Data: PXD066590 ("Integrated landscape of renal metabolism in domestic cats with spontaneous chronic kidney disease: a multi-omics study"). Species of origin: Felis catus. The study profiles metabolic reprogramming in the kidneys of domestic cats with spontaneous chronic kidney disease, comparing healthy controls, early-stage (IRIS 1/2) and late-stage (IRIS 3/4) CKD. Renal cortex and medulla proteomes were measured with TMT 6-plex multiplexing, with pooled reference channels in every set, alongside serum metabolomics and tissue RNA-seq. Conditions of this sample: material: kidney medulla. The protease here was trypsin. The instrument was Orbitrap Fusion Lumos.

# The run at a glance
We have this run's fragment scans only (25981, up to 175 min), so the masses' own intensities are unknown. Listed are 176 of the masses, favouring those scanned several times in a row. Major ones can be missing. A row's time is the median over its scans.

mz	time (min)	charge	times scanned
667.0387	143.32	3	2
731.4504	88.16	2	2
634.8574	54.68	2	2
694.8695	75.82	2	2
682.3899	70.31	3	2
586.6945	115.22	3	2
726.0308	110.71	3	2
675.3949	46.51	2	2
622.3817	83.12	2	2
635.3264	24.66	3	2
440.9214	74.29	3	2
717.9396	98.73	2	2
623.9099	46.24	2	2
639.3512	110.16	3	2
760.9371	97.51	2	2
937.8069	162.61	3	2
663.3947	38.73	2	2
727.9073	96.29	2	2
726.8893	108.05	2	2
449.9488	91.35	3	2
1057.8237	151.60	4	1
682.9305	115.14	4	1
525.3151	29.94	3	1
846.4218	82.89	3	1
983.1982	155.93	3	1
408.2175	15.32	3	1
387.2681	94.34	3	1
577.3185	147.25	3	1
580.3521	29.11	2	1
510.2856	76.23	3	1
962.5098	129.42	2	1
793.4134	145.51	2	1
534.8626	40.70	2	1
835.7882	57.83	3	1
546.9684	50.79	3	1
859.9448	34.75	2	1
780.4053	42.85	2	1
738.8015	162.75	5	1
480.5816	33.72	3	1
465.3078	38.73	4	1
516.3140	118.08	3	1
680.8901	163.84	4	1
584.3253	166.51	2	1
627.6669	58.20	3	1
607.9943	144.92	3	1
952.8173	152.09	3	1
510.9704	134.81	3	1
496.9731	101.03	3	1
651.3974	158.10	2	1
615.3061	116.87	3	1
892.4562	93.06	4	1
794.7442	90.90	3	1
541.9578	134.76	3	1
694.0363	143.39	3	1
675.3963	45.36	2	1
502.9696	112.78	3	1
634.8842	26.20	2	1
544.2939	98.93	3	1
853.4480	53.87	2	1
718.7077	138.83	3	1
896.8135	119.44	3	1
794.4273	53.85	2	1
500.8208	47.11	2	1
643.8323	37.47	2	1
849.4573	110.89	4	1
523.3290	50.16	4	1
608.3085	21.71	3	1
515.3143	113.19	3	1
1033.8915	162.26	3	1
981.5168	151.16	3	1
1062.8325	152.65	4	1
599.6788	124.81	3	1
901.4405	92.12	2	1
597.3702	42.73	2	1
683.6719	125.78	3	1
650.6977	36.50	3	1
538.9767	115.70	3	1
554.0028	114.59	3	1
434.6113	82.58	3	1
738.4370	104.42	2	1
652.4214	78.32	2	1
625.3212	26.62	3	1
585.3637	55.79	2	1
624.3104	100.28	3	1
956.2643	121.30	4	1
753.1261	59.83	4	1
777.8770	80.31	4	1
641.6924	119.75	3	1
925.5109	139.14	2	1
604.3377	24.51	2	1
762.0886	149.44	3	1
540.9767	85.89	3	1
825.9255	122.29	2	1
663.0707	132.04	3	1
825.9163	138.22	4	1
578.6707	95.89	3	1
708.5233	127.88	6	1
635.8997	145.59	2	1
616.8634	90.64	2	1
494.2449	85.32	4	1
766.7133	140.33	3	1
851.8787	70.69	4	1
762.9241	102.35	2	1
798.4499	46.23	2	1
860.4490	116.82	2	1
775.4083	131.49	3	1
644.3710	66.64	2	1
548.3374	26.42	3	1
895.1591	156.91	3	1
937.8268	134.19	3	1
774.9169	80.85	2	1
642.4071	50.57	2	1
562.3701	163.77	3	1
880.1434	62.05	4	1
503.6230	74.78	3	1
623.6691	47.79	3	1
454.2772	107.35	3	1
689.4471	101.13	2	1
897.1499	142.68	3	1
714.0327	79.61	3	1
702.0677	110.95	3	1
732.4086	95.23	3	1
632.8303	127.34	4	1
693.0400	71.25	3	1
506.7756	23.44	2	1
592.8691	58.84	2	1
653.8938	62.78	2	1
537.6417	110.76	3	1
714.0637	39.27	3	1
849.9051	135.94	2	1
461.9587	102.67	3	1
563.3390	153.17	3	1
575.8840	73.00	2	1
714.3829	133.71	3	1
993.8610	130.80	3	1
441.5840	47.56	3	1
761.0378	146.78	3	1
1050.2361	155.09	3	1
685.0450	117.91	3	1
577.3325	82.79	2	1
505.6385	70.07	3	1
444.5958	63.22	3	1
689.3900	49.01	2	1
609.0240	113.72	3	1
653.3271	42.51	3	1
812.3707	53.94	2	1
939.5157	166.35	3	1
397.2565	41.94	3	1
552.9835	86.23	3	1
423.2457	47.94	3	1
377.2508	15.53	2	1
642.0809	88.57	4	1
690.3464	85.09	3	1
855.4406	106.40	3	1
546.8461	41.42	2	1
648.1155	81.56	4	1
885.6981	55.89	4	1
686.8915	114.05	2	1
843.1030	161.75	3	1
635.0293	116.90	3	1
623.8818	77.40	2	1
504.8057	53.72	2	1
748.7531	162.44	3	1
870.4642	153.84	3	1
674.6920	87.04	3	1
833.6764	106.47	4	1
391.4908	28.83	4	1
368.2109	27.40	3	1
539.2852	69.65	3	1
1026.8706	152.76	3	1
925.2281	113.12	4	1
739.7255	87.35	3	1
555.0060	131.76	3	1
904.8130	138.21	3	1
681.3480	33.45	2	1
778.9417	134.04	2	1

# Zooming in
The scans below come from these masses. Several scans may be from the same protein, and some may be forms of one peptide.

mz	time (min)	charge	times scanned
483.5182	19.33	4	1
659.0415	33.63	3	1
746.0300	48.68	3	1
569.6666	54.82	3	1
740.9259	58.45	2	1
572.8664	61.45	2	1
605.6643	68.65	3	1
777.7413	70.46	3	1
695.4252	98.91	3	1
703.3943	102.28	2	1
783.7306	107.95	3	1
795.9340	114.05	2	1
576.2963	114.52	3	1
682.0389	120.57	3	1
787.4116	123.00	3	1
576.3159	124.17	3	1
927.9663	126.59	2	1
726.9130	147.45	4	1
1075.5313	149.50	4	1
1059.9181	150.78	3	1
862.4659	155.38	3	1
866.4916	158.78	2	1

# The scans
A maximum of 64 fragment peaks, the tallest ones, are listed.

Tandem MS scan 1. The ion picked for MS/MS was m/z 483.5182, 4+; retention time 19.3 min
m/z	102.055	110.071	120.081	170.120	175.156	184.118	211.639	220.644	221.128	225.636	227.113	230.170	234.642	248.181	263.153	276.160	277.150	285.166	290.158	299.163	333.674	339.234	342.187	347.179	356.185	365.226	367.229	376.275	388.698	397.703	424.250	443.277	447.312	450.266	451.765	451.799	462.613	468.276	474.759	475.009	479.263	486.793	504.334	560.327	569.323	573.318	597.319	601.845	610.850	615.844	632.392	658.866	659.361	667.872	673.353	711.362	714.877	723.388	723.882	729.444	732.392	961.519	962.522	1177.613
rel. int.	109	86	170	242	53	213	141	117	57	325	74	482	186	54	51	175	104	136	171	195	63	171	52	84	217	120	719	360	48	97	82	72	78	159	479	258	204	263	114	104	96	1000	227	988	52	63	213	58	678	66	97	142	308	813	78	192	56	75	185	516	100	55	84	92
Best hit: [TMT6plex]-HTENTFSRPGAGAK[TMT6plex] 99%
From: Caldesmon 1 (CALD1, A0ABI7WW06)
Fragment assignments: 102.055 (imm(E)), 110.071 (imm(H)), 120.081 (imm(F)), 184.118 (b1^2+), 225.636 (b2-H2O^2+), 230.170 (cleaved tag), 234.642 (b2^2+), 290.158 (b3-H2O^2+), 299.163 (b3^2+), 339.234 (a1), 347.179 (b4-H2O^2+), 356.185 (b4^2+), 365.226 (y6^2+), 367.229 (b1), 376.275 (y1), 397.703 (b5-H2O^2+), 443.277 (y7^2+), 447.312 (y2), 450.266 (b2-H2O), 468.276 (b2), 479.263 (precursor-NH3^4+), 486.793 (y8^2+), 504.334 (y3), 560.327 (y9^2+), 569.323 (a3), 597.319 (b3), 601.845 (y10-H2O^2+), 610.850 (y10^2+), 632.392 (y5), 658.866 (y11-H2O^2+), 659.361 (y11-NH3^2+), 667.872 (y11^2+), 711.362 (b4), 723.388 (y12-H2O^2+), 723.882 (y12-NH3^2+), 729.444 (y6), 732.392 (y12^2+)

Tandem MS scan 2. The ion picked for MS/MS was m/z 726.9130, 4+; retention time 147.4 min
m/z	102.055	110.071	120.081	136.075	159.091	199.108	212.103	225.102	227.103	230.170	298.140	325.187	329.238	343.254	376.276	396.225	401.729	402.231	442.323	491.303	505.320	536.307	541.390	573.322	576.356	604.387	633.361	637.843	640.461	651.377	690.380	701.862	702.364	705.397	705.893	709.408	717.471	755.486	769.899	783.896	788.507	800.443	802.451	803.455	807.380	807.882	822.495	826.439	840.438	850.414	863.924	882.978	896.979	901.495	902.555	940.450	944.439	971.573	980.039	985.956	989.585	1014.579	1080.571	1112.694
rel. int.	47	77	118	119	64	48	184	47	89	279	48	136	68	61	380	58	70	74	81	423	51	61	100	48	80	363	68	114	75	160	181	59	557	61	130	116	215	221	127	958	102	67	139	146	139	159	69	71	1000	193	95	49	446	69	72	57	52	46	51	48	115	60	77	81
Best hit: [TMT6plex]-VPPEGLEEVLTTPEAVLTGHTEK[TMT6plex] 90%
From: Coronin (LOC101093982, A0ABI7WHQ9)
Fragment assignments: 102.055 (imm(E)), 110.071 (imm(H)), 230.170 (cleaved tag), 329.238 (b1), 376.276 (y1), 505.320 (y2), 705.893 (y11^2+), 709.408 (b5), 800.443 (y5), 822.495 (b6), 901.495 (y6), 1014.579 (y7), 1080.571 (b8)

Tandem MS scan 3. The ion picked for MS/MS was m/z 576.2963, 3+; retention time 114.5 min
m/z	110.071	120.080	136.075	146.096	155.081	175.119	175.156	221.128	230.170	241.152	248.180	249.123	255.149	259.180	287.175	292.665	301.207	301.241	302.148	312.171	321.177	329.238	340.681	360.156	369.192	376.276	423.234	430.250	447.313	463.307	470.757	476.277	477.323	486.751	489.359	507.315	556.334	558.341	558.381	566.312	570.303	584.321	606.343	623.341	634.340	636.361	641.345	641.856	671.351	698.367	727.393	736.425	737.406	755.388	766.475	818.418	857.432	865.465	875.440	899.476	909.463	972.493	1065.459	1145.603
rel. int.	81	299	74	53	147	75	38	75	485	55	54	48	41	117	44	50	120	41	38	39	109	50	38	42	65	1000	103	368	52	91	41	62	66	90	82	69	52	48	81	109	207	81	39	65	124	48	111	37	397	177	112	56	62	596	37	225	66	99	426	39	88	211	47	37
Best hit: [TMT6plex]-AEPGGGGPGFTFTFR 99%
From: J domain-containing protein (DNAJB2, A0ABI8A3M4)
Fragment assignments: 120.080 (imm(F)), 155.081 (PG internal), 175.119 (y1), 221.128 (FT-CO internal), 230.170 (cleaved tag), 249.123 (FT internal), 301.207 (b1), 302.148 (PGF internal), 423.234 (y3), 430.250 (b2), 486.751 (y8^2+), 566.312 (b4-H2O), 570.303 (y4), 584.321 (b4), 641.345 (b5), 671.351 (y5), 698.367 (b6), 727.393 (a7), 755.388 (b7), 818.418 (y6), 857.432 (y7-H2O), 875.440 (y7), 909.463 (b9), 972.493 (y8)

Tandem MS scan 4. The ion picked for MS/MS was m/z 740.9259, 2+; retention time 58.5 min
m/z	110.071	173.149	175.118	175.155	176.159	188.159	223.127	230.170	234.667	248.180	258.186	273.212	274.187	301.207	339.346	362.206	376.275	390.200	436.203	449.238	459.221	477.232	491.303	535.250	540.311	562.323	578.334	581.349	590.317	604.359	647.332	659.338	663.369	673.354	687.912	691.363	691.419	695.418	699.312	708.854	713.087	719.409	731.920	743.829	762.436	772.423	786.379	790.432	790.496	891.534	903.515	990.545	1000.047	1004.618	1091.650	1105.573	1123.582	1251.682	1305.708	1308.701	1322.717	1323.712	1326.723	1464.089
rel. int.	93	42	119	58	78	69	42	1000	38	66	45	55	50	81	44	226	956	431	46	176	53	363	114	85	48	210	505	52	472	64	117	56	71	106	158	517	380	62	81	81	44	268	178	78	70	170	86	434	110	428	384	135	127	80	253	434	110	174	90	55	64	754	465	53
Best hit: [TMT6plex]-C[Carbamidomethyl]SITVISDK[TMT6plex] 99%
From: D-aspartate oxidase (DDO, A0ABI7VYI5)
Fragment assignments: 230.170 (cleaved tag), 362.206 (a1), 376.275 (y1), 390.200 (b1), 449.238 (a2), 459.221 (b2-H2O), 477.232 (b2), 491.303 (y2), 562.323 (a3), 578.334 (y3), 590.317 (b3), 663.369 (a4), 673.354 (b4-H2O), 691.363 (b4), 691.419 (y4), 731.920 (precursor-H2O^2+), 762.436 (a5), 772.423 (b5-H2O), 790.432 (b5), 891.534 (y6), 903.515 (b6), 990.545 (b7), 1004.618 (y7), 1091.650 (y8), 1105.573 (b8)

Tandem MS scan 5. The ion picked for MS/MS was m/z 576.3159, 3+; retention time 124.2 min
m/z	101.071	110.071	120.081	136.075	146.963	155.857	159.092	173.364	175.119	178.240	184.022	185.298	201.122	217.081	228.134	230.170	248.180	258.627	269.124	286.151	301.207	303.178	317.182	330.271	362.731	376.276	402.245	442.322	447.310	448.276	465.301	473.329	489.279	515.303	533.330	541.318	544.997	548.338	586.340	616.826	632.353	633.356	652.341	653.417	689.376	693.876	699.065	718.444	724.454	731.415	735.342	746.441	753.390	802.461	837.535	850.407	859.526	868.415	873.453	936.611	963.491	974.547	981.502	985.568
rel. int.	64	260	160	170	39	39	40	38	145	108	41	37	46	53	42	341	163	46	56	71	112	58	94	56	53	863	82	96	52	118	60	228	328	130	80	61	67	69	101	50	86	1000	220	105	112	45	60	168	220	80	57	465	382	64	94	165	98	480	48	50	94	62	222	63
Best hit: [TMT6plex]-AFQGLLDTYSVQR 99%
From: Nicotinate phosphoribosyltransferase (NAPRT, A0ABI7VUL0)
Fragment assignments: 101.071 (imm(Q)), 120.081 (imm(F)), 136.075 (imm(Y)), 175.119 (y1), 217.081 (DT internal), 228.134 (VQ internal), 230.170 (cleaved tag), 286.151 (y2-NH3), 301.207 (b1), 303.178 (y2), 402.245 (y3), 448.276 (b2), 489.279 (y4), 548.338 (a3), 633.356 (b4), 652.341 (y5), 718.444 (a5), 746.441 (b5), 753.390 (y6), 850.407 (y7-H2O), 859.526 (b6), 868.415 (y7), 963.491 (y8-H2O), 974.547 (b7), 981.502 (y8)

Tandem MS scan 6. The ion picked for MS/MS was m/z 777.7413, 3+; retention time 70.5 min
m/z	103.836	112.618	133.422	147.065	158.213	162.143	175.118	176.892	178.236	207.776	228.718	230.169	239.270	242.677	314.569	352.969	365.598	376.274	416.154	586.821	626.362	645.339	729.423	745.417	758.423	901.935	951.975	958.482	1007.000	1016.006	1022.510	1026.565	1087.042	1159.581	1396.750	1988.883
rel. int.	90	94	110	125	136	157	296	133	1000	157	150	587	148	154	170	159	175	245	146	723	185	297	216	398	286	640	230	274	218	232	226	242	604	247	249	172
Best hit: [TMT6plex]-AQSELSGAADEASRAEIQIR 99%
From: ATP synthase F(1) complex subunit delta, mitochondrial (ATP5F1D, A0ABI7ZYB1)
Fragment assignments: 175.118 (y1), 230.169 (cleaved tag), 586.821 (y10^2+), 645.339 (b4), 729.423 (y6), 758.423 (b5), 901.935 (b16^2+), 951.975 (y18^2+), 958.482 (b17^2+), 1007.000 (y19-H2O^2+), 1016.006 (y19^2+), 1022.510 (b18^2+), 1026.565 (y9-NH3), 1159.581 (b10)

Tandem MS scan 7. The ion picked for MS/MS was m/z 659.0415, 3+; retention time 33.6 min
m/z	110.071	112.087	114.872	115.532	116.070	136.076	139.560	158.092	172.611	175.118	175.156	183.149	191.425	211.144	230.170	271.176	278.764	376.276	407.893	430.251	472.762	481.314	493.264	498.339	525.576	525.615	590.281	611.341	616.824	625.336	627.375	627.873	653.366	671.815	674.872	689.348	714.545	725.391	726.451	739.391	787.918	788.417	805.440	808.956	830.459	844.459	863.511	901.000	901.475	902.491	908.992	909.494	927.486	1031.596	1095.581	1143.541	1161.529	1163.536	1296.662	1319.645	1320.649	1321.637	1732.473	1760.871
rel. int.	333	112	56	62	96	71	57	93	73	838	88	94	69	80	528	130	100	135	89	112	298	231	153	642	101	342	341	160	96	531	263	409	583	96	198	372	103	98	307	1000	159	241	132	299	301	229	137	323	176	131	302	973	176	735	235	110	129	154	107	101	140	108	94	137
Best hit: [TMT6plex]-EAC[Carbamidomethyl]VVRPAHVEPLLR 99%
From: Nicotinate phosphoribosyltransferase (NAPRT, A0ABI7VUL0)
Fragment assignments: 110.071 (imm(H)), 112.087 (imm(R-NH3)), 158.092 (y1-NH3), 175.118 (y1), 183.149 (PL-CO internal), 211.144 (PL internal), 230.170 (cleaved tag), 271.176 (y2-NH3), 430.251 (b2), 472.762 (b6^2+), 481.314 (y4-NH3), 498.339 (y4), 590.281 (b3), 616.824 (b9-NH3^2+), 625.336 (b9^2+), 653.366 (precursor-NH3^3+), 674.872 (b10^2+), 689.348 (b4), 726.451 (y6), 739.391 (b11^2+), 787.918 (b12^2+), 788.417 (b5), 808.956 (y14^2+), 844.459 (b13^2+), 863.511 (y7), 901.000 (b14^2+), 927.486 (b6-NH3), 1031.596 (y9), 1095.581 (b8-NH3)

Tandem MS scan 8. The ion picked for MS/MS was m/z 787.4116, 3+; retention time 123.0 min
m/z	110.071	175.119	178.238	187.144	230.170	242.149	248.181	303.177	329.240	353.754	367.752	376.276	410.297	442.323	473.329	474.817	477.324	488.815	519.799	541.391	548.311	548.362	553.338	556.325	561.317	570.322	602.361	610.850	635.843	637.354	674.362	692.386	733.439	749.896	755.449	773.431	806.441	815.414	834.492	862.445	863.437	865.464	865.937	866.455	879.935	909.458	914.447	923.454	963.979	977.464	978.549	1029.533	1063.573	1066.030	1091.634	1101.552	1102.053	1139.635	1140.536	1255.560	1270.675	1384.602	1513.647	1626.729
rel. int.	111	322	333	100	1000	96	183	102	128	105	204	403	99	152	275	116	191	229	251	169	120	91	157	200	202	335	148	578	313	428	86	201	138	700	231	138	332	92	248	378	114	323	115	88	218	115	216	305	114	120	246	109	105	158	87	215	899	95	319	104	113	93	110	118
Best hit: [TMT6plex]-FK[TMT6plex]LEEDYDMESVLQR 99%
From: Serpin domain-containing protein (SERPINB9, A0ABI7XTT4)
Fragment assignments: 175.119 (y1), 230.170 (cleaved tag), 303.177 (y2), 367.752 (b2^2+), 488.815 (b4^2+), 553.338 (b5^2+), 602.361 (y5), 610.850 (b6^2+), 692.386 (b7^2+), 749.896 (b8^2+), 815.414 (b9^2+), 862.445 (y7), 879.935 (b10^2+), 914.447 (b11-H2O^2+), 923.454 (b11^2+), 963.979 (b12-H2O^2+), 977.464 (y8), 1029.533 (b13^2+), 1140.536 (y9), 1255.560 (y10), 1384.602 (y11), 1513.647 (y12), 1626.729 (y13)

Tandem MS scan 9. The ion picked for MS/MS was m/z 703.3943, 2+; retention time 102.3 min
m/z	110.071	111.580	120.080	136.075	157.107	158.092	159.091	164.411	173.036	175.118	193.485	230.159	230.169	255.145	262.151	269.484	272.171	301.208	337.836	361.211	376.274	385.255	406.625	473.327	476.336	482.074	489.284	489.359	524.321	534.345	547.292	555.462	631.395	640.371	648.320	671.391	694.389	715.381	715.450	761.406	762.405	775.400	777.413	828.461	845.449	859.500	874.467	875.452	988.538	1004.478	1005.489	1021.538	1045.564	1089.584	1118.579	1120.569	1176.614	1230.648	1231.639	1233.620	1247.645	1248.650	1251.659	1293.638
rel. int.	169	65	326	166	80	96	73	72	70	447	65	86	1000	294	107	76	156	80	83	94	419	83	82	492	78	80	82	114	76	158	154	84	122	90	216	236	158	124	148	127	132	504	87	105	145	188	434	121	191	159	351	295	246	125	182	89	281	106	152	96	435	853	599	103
Best hit: [TMT6plex]-STEVEVFLPR 90%
From: Serpin domain-containing protein (SERPINB9, A0ABI7XTT4)
Fragment assignments: 120.080 (imm(F)), 157.107 (y1-H2O), 158.092 (y1-NH3), 175.118 (y1), 230.169 (cleaved tag), 255.145 (y2-NH3), 272.171 (y2), 385.255 (y3), 547.292 (b3), 631.395 (y5), 694.389 (precursor-H2O^2+), 775.400 (b5), 859.500 (y7), 874.467 (b6), 988.538 (y8), 1021.538 (b7), 1089.584 (y9)

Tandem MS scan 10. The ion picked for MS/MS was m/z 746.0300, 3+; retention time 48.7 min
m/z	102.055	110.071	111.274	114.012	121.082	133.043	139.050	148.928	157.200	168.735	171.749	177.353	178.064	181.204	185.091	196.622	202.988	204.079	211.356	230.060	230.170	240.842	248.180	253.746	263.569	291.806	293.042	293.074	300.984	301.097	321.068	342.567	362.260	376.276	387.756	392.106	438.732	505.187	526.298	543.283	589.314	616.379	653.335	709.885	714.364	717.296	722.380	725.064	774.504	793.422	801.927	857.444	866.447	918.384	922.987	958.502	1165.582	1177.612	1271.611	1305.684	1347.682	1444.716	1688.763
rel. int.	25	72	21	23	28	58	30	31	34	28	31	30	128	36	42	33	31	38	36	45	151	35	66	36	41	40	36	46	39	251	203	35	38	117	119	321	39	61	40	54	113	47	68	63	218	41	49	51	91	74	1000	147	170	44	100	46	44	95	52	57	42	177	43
Best hit: C[Carbamidomethyl]C[Carbamidomethyl]ALEPSLQGAC[Carbamidomethyl]DIREK[TMT6plex] 99%
From: D-aspartate oxidase (DDO, A0ABI7VYI5)
Fragment assignments: 102.055 (imm(E)), 133.043 (a1), 185.091 (PS internal), 230.170 (cleaved tag), 293.074 (a2), 321.068 (b2), 376.276 (y1), 387.756 (y4^2+), 392.106 (b3), 505.187 (b4), 589.314 (y8^2+), 709.885 (y10^2+), 774.504 (y4), 793.422 (y12-NH3^2+), 801.927 (y12^2+), 857.444 (y13-H2O^2+), 866.447 (y13^2+), 922.987 (y14^2+), 958.502 (y15^2+), 1177.612 (y8), 1305.684 (y9)

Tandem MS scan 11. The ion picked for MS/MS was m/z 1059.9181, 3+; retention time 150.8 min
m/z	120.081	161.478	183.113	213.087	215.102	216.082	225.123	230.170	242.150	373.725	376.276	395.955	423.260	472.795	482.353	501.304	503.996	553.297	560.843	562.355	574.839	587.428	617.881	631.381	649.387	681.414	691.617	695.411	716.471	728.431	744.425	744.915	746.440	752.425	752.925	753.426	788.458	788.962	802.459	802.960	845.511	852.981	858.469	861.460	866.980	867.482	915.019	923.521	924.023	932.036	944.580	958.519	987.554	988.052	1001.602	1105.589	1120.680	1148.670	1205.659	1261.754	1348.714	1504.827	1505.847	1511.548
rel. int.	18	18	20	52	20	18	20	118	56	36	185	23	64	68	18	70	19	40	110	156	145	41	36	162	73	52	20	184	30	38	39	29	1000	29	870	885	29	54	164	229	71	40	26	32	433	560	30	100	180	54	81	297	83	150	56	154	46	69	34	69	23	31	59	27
Best hit: [TMT6plex]-K[TMT6plex]EEVGFLQDVELQVFPDPSWK[TMT6plex] 99%
From: Glucosylceramidase beta 3 (gene/pseudogene) (GBA3, A0ABI7ZGT9)
Fragment assignments: 120.081 (imm(F)), 213.087 (PD internal), 215.102 (DV internal), 230.170 (cleaved tag), 242.150 (LQ internal), 373.725 (y4^2+), 376.276 (y1), 423.260 (b3^2+), 472.795 (b4^2+), 501.304 (b5^2+), 553.297 (y7^2+), 562.355 (y2), 574.839 (b6^2+), 587.428 (b1), 631.381 (b7^2+), 649.387 (y3), 695.411 (b8^2+), 716.471 (b2), 728.431 (y4-H2O), 746.440 (y4), 752.925 (b9^2+), 753.426 (b9^2+ isotope), 802.459 (b10^2+), 802.960 (b10^2+ isotope), 845.511 (b3), 858.469 (b11-NH3^2+), 861.460 (y5), 866.980 (b11^2+), 867.482 (b11^2+ isotope), 923.521 (b12^2+), 924.023 (b12^2+ isotope), 944.580 (b4), 958.519 (y6), 987.554 (b13^2+), 988.052 (b13^2+ isotope), 1001.602 (b5), 1105.589 (y7), 1120.680 (a6), 1148.670 (b6), 1261.754 (b7), 1504.827 (b9)

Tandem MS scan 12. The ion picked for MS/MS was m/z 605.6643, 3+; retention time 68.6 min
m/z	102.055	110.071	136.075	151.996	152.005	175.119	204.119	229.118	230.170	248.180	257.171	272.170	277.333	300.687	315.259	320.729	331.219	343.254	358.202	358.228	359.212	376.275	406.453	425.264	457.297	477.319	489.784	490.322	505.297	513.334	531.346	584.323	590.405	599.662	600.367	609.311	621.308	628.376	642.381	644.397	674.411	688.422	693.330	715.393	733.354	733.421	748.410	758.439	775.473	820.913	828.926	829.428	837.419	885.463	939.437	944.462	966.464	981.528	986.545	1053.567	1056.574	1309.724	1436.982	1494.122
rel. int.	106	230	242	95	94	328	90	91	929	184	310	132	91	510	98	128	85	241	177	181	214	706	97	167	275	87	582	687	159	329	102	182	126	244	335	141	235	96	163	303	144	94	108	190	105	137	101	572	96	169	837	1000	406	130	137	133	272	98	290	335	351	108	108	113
Best hit: [TMT6plex]-IFPGNLDNN[Deamidated]SHK[TMT6plex] 99%
From: Milk fat globule EGF and factor V/VIII domain containing (MFGE8, A0ABI7YUF9)
Fragment assignments: 110.071 (imm(H)), 229.118 (LD internal), 230.170 (cleaved tag), 257.171 (y2^2+), 300.687 (y3^2+), 315.259 (a1), 343.254 (b1), 358.202 (y4^2+), 376.275 (y1), 490.322 (b2), 513.334 (y2), 599.662 (precursor-H2O^3+), 600.367 (y3), 644.397 (b4), 715.393 (y4), 758.439 (b5), 829.428 (y5), 944.462 (y6), 986.545 (b7)

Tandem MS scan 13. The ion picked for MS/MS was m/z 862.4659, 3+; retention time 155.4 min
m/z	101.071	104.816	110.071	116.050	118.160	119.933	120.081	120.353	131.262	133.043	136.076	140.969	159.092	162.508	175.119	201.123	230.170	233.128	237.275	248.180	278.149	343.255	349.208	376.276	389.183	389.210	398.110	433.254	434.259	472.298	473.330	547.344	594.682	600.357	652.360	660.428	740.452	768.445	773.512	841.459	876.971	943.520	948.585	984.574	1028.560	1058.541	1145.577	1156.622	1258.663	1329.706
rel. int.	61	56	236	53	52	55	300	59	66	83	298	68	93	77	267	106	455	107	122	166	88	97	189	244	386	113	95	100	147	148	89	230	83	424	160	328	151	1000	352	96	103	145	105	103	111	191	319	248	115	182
Best hit: [TMT6plex]-LEQPAPYQVALSDELQALVDR at M+1 99%
From: Nicotinate phosphoribosyltransferase (NAPRT, A0ABI7VUL0)
Fragment assignments: 101.071 (imm(Q)), 136.076 (imm(Y)), 175.119 (y1), 201.123 (LS internal), 230.170 (cleaved tag), 343.255 (b1), 389.183 (PYQ internal), 389.210 (y3), 472.298 (b2), 600.357 (b3), 740.452 (a5), 768.445 (b5), 943.520 (y8), 1028.560 (b7), 1058.541 (y9), 1145.577 (y10), 1156.622 (b8), 1258.663 (y11), 1329.706 (y12)

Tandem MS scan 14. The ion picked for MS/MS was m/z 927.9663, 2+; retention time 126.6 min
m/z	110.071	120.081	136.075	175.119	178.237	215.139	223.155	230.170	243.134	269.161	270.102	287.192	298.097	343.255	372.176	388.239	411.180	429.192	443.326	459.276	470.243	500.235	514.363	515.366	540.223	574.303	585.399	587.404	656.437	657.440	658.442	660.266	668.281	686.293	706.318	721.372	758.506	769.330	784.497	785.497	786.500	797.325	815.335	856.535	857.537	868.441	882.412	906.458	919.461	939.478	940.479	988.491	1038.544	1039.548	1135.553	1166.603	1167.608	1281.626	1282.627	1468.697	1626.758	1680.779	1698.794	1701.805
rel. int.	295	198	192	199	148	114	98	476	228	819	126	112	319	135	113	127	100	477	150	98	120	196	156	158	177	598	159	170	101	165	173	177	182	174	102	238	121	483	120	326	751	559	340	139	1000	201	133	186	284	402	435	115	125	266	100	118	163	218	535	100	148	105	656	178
Best hit: [TMT6plex]-GTADFFAVQYYTSR 99%
From: Glucosylceramidase beta 3 (gene/pseudogene) (GBA3, A0ABI7ZGT9)
Fragment assignments: 120.081 (imm(F)), 136.075 (imm(Y)), 175.119 (y1), 230.170 (cleaved tag), 287.192 (b1), 388.239 (b2), 459.276 (b3), 574.303 (b4), 721.372 (b5), 868.441 (b6), 939.478 (b7), 940.479 (b7 isotope), 1038.544 (b8), 1166.603 (b9), 1167.608 (b9 isotope), 1281.626 (y10)

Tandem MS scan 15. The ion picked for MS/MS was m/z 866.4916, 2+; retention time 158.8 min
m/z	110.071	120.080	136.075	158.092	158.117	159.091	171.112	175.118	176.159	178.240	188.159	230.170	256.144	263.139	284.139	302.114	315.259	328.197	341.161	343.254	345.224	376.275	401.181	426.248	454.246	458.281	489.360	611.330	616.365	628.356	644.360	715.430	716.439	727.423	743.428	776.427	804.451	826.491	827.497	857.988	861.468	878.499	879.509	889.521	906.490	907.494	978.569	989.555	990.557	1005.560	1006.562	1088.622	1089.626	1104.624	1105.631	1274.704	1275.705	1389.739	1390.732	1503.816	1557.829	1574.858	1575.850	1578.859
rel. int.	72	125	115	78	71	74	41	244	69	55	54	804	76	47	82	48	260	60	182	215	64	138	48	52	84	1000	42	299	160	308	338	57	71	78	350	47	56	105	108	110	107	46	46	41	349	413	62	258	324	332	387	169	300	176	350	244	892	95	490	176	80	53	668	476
Best hit: [TMT6plex]-LDWVYVVPWGIR 99%
From: Glucosylceramidase beta 3 (gene/pseudogene) (GBA3, A0ABI7ZGT9)
Fragment assignments: 136.075 (imm(Y)), 158.092 (y1-NH3), 159.091 (imm(W)), 171.112 (GI internal), 175.118 (y1), 230.170 (cleaved tag), 256.144 (PW-CO internal), 263.139 (VY internal), 284.139 (PW internal), 302.114 (DW internal), 315.259 (a1), 328.197 (y3-NH3), 341.161 (PWG internal), 343.254 (b1), 345.224 (y3), 401.181 (DWV internal), 454.246 (PWGI internal), 458.281 (b2), 611.330 (y5-NH3), 616.365 (a3), 628.356 (y5), 644.360 (b3), 715.430 (a4), 727.423 (y6), 743.428 (b4), 826.491 (y7), 827.497 (y7 isotope), 878.499 (a5), 879.509 (a5 isotope), 906.490 (b5), 989.555 (y8), 1005.560 (b6), 1006.562 (b6 isotope), 1088.622 (y9), 1104.624 (b7), 1274.704 (y10), 1389.739 (y11)

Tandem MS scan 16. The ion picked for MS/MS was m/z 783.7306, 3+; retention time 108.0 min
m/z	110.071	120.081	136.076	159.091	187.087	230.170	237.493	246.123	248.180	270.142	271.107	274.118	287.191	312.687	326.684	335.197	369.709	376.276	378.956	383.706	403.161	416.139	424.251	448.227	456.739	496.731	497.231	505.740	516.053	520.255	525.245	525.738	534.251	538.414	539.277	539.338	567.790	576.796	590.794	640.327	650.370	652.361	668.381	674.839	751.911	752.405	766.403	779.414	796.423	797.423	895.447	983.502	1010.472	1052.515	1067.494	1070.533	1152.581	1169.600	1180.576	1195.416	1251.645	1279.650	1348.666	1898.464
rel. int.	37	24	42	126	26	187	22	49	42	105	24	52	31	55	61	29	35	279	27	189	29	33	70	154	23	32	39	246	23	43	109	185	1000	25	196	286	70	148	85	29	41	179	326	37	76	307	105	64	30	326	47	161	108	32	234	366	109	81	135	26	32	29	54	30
Best hit: [TMT6plex]-GHDLNEDGLVSWEEYK[TMT6plex] 99%
From: Calumenin (CALU, A0ABI7WYY8)
Fragment assignments: 110.071 (imm(H)), 136.076 (imm(Y)), 159.091 (imm(W)), 230.170 (cleaved tag), 246.123 (SW-CO internal), 270.142 (b3^2+), 274.118 (SW internal), 287.191 (b1), 326.684 (b4^2+), 376.276 (y1), 383.706 (b5^2+), 403.161 (SWE internal), 416.139 (NEDG internal), 424.251 (b2), 448.227 (b6^2+), 496.731 (b7-H2O^2+), 497.231 (b7-NH3^2+), 505.740 (b7^2+), 525.245 (b8-H2O^2+), 525.738 (b8-NH3^2+), 534.251 (b8^2+), 539.277 (b3), 539.338 (y2), 576.796 (y7-NH3^2+), 590.794 (b9^2+), 640.327 (b10^2+), 650.370 (y3-H2O), 652.361 (b4), 668.381 (y3), 674.839 (b11-H2O^2+), 766.403 (b5), 779.414 (y4-H2O), 797.423 (y4), 895.447 (b6), 983.502 (y5), 1010.472 (b7), 1052.515 (y6-H2O), 1067.494 (b8), 1070.533 (y6), 1152.581 (y7-NH3), 1169.600 (y7), 1180.576 (b9), 1251.645 (a10), 1279.650 (b10), 1348.666 (b11-H2O)

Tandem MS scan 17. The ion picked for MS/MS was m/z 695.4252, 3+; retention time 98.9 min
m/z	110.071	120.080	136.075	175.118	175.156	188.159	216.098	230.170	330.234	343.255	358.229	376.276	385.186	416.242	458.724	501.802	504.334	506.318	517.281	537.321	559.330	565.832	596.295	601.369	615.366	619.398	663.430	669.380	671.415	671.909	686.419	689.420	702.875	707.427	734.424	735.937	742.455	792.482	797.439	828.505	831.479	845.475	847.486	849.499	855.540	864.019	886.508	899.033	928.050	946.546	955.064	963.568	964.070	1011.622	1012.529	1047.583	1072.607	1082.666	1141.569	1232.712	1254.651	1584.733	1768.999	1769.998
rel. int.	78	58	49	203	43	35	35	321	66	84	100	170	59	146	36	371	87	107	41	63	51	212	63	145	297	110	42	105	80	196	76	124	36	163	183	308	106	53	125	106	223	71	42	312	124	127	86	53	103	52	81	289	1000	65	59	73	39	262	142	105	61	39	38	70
Best hit: [TMT6plex]-QATK[TMT6plex]DAGVIAGLNVLR 99%
From: Heat shock protein family A (Hsp70) member 1B (LOC105260573, A0ABI7Y0D6)
Fragment assignments: 175.118 (y1), 230.170 (cleaved tag), 330.234 (a1), 358.229 (b1), 501.802 (b5^2+), 506.318 (y10^2+), 537.321 (b6^2+), 565.832 (b7^2+), 615.366 (b8^2+), 671.415 (y6), 671.909 (b9^2+), 689.420 (precursor-H2O^3+), 707.427 (b10^2+), 735.937 (b11^2+), 742.455 (y7), 792.482 (b12^2+), 828.505 (y14^2+), 849.499 (b13^2+), 855.540 (y8), 864.019 (y15^2+), 899.033 (b14^2+), 1011.622 (y10), 1082.666 (y11)

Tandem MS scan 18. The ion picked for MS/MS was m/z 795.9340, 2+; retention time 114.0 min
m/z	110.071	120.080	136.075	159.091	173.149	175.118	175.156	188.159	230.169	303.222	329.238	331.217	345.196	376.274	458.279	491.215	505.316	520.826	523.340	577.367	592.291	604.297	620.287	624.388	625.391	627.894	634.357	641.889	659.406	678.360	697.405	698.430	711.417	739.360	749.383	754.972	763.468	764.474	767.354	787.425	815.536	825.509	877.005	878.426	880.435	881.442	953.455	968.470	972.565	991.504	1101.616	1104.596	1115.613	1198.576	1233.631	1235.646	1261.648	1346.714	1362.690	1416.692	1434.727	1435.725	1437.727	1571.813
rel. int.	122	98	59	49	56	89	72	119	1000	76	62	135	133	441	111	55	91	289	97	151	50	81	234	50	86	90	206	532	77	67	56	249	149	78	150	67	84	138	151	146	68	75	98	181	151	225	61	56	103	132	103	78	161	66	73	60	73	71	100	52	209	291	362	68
Best hit: [TMT6plex]-TC[Carbamidomethyl]EFLSTFK[TMT6plex] 99%
From: Serpin domain-containing protein (SERPINB9, A0ABI7XTT4)
Fragment assignments: 120.080 (imm(F)), 230.169 (cleaved tag), 303.222 (a1), 331.217 (b1), 376.274 (y1), 523.340 (y2), 592.291 (a3), 620.287 (b3), 624.388 (y3), 711.417 (y4), 739.360 (a4), 767.354 (b4), 880.435 (b5)

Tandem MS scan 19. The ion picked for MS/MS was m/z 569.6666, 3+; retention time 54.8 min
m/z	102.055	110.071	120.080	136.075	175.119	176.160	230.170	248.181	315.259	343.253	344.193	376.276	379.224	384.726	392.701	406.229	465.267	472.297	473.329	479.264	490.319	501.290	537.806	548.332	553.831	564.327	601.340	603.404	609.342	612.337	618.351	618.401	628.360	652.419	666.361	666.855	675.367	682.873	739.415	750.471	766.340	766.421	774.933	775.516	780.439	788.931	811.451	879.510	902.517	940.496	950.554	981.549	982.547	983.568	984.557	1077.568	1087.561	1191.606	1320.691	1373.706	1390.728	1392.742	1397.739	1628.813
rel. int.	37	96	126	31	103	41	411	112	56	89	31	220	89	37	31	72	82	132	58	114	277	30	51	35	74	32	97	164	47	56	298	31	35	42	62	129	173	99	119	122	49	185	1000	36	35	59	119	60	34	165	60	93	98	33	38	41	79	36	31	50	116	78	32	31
Best hit: [TMT6plex]-IEERAEFLNK[TMT6plex] 99%
From: Caldesmon 1 (CALD1, A0ABI7WW06)
Fragment assignments: 102.055 (imm(E)), 120.080 (imm(F)), 230.170 (cleaved tag), 315.259 (a1), 343.253 (b1), 376.276 (y1), 379.224 (b4^2+), 406.229 (b5-NH3^2+), 472.297 (b2), 479.264 (b6^2+), 490.319 (y2), 553.831 (y7^2+), 601.340 (b3), 603.404 (y3), 609.342 (b8^2+), 618.351 (y8^2+), 666.361 (b9^2+), 682.873 (y9^2+), 750.471 (y4), 811.451 (b5-NH3), 879.510 (y5), 940.496 (b6-NH3), 950.554 (y6), 1087.561 (b7-NH3)

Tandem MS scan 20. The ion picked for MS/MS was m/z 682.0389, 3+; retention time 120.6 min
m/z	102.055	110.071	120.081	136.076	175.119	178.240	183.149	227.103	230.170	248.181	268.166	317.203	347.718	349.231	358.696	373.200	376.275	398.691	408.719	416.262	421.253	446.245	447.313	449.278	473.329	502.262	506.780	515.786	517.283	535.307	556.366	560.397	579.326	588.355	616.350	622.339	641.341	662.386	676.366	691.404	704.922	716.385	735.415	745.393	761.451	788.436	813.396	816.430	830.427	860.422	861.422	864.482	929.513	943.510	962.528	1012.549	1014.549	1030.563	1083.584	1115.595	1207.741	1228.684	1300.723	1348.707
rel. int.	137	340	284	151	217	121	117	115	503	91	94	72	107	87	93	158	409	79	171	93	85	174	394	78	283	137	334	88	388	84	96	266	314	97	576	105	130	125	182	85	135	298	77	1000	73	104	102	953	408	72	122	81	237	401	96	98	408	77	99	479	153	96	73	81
Best hit: [TMT6plex]-TDAVEALTALNHYQIR 99%
From: RRM domain-containing protein (HNRNPLL, A0ABI7YV15)
Fragment assignments: 102.055 (imm(E)), 110.071 (imm(H)), 136.076 (imm(Y)), 175.119 (y1), 230.170 (cleaved tag), 358.696 (y5^2+), 416.262 (y3), 446.245 (b2), 517.283 (b3), 579.326 (y4), 588.355 (a4), 616.350 (b4), 676.366 (precursor-NH3^3+), 716.385 (y5), 745.393 (b5), 788.436 (a6), 813.396 (y6-NH3), 816.430 (b6), 830.427 (y6), 929.513 (b7), 943.510 (y7), 1012.549 (b8-H2O), 1014.549 (y8), 1030.563 (b8), 1083.584 (b9-H2O), 1115.595 (y9), 1228.684 (y10)
Looks chimeric with: [TMT6plex]-VWFVSNIDGTHIAK[TMT6plex] (3+, m/z 682.39): 376.275 (y1), 447.313 (y2), 560.397 (y3), 662.386 (b3), 761.451 (b4), 962.528 (b6), 1348.707 (b10)

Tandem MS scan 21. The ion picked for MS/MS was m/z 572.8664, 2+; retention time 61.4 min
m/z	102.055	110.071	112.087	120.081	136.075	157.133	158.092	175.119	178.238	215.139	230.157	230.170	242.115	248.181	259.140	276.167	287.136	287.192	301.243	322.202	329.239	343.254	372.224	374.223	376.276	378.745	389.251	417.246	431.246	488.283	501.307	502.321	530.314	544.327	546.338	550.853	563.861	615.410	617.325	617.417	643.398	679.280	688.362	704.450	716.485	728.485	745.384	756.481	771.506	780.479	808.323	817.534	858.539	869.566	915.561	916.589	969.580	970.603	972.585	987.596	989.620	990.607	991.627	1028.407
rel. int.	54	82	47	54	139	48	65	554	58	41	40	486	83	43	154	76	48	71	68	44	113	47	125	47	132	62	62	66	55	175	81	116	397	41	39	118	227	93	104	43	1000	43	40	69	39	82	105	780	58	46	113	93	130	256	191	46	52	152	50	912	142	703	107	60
Best hit: [TMT6plex]-GSGVLILTR 99%
From: D-aspartate oxidase (DDO, A0ABI7VYI5)
Fragment assignments: 112.087 (imm(R-NH3)), 158.092 (y1-NH3), 175.119 (y1), 215.139 (LT internal), 230.170 (cleaved tag), 259.140 (y2-NH3), 276.167 (y2), 287.192 (b1), 372.224 (y3-NH3), 374.223 (b2), 389.251 (y3), 431.246 (b3), 502.321 (a4), 530.314 (b4), 563.861 (precursor-H2O^2+), 643.398 (b5), 728.485 (a6), 756.481 (b6), 771.506 (y7), 858.539 (y8), 869.566 (b7)

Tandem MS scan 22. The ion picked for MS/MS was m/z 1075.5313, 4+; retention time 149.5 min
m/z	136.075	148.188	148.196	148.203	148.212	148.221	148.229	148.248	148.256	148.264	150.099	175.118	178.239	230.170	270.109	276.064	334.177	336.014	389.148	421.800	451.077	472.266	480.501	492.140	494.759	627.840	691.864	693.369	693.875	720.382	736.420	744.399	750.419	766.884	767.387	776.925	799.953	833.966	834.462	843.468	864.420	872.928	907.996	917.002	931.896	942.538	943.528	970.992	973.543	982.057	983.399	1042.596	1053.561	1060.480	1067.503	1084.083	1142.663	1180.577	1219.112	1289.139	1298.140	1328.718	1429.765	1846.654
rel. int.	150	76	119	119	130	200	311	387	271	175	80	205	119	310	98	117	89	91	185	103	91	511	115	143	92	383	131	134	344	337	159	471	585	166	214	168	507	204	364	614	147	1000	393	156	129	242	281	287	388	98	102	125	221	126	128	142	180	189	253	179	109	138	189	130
Best hit: [TMT6plex]-IMRPTDVPDQGLLC[Carbamidomethyl]DLLWSDPDK[TMT6plex]DVQGWGENDR 90%
From: Serine/threonine-protein phosphatase (PPP1CA, A0ABI8A5X5)
Fragment assignments: 175.118 (y1), 230.170 (cleaved tag), 389.148 (LC[Carbamidomethyl]D internal), 472.266 (b6^2+), 627.840 (b9^2+), 691.864 (b10^2+), 720.382 (b11^2+), 766.884 (y11^2+), 767.387 (y11^2+ isotope), 776.925 (b12^2+), 864.420 (y13-NH3^2+), 872.928 (y13^2+), 943.528 (b6), 970.992 (b15^2+), 1042.596 (b7), 1060.480 (y9), 1084.083 (b17^2+)
Looks chimeric with: [TMT6plex]-IGK[TMT6plex]PDEC[Carbamidomethyl]AGIVSFLC[Carbamidomethyl]SEDASYITGETVVVGGGTPSRL (4+, m/z 1075.80): 744.399 (y8), 843.468 (y9), 942.538 (y10), 1328.718 (y14), 1429.765 (y15)

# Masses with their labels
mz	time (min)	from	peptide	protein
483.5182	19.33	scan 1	[TMT6plex]-HTENTFSRPGAGAK[TMT6plex]	CALD1
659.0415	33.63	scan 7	[TMT6plex]-EAC[Carbamidomethyl]VVRPAHVEPLLR	NAPRT
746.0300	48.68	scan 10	C[Carbamidomethyl]C[Carbamidomethyl]ALEPSLQGAC[Carbamidomethyl]DIREK[TMT6plex]	DDO
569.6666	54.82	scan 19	[TMT6plex]-IEERAEFLNK[TMT6plex]	CALD1
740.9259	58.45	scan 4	[TMT6plex]-C[Carbamidomethyl]SITVISDK[TMT6plex]	DDO
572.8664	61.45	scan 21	[TMT6plex]-GSGVLILTR	DDO
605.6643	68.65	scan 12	[TMT6plex]-IFPGNLDNN[Deamidated]SHK[TMT6plex]	MFGE8
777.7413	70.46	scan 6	[TMT6plex]-AQSELSGAADEASRAEIQIR	ATP5F1D
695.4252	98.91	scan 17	[TMT6plex]-QATK[TMT6plex]DAGVIAGLNVLR	Heat shock protein family A (Hsp70) member 1B (A0ABI7Y0D6)
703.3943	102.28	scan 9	[TMT6plex]-STEVEVFLPR	SERPINB9
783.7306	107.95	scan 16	[TMT6plex]-GHDLNEDGLVSWEEYK[TMT6plex]	CALU
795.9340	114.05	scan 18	[TMT6plex]-TC[Carbamidomethyl]EFLSTFK[TMT6plex]	SERPINB9
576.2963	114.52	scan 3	[TMT6plex]-AEPGGGGPGFTFTFR	DNAJB2
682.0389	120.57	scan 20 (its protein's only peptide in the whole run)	[TMT6plex]-TDAVEALTALNHYQIR	HNRNPLL (rests on one peptide)
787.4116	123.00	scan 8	[TMT6plex]-FK[TMT6plex]LEEDYDMESVLQR	SERPINB9
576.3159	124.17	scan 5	[TMT6plex]-AFQGLLDTYSVQR	NAPRT
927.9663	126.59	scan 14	[TMT6plex]-GTADFFAVQYYTSR	GBA3
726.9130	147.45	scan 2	[TMT6plex]-VPPEGLEEVLTTPEAVLTGHTEK[TMT6plex]	Coronin (A0ABI7WHQ9)
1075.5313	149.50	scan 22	[TMT6plex]-IMRPTDVPDQGLLC[Carbamidomethyl]DLLWSDPDK[TMT6plex]DVQGWGENDR	PPP1CA
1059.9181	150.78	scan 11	[TMT6plex]-K[TMT6plex]EEVGFLQDVELQVFPDPSWK[TMT6plex]	GBA3
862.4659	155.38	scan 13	[TMT6plex]-LEQPAPYQVALSDELQALVDR at M+1	NAPRT
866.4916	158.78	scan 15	[TMT6plex]-LDWVYVVPWGIR	GBA3

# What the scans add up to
- Scans 1 and 19: 2 peptides of Caldesmon 1 (CALD1, A0ABI7WW06). These scans cover residues 456-469 and 598-607 of its 786 residues.
- Scans 4, 10 and 21: 3 peptides of D-aspartate oxidase (DDO, A0ABI7VYI5). These scans cover residues 62-70, 189-197 and 291-307 of its 375 residues.
- Scans 5, 7 and 13: 3 peptides of Nicotinate phosphoribosyltransferase (NAPRT, A0ABI7VUL0). These scans cover residues 282-294, 461-475 and 511-531 of its 538 residues.
- Scans 8, 9 and 18: 3 peptides of Serpin domain-containing protein (SERPINB9, A0ABI7XTT4). These scans cover residues 169-177 and 334-358 of its 447 residues.
- Scans 11, 14 and 15: 3 peptides of Glucosylceramidase beta 3 (gene/pseudogene) (GBA3, A0ABI7ZGT9). These scans cover residues 299-312, 321-341 and 343-354 of its 469 residues.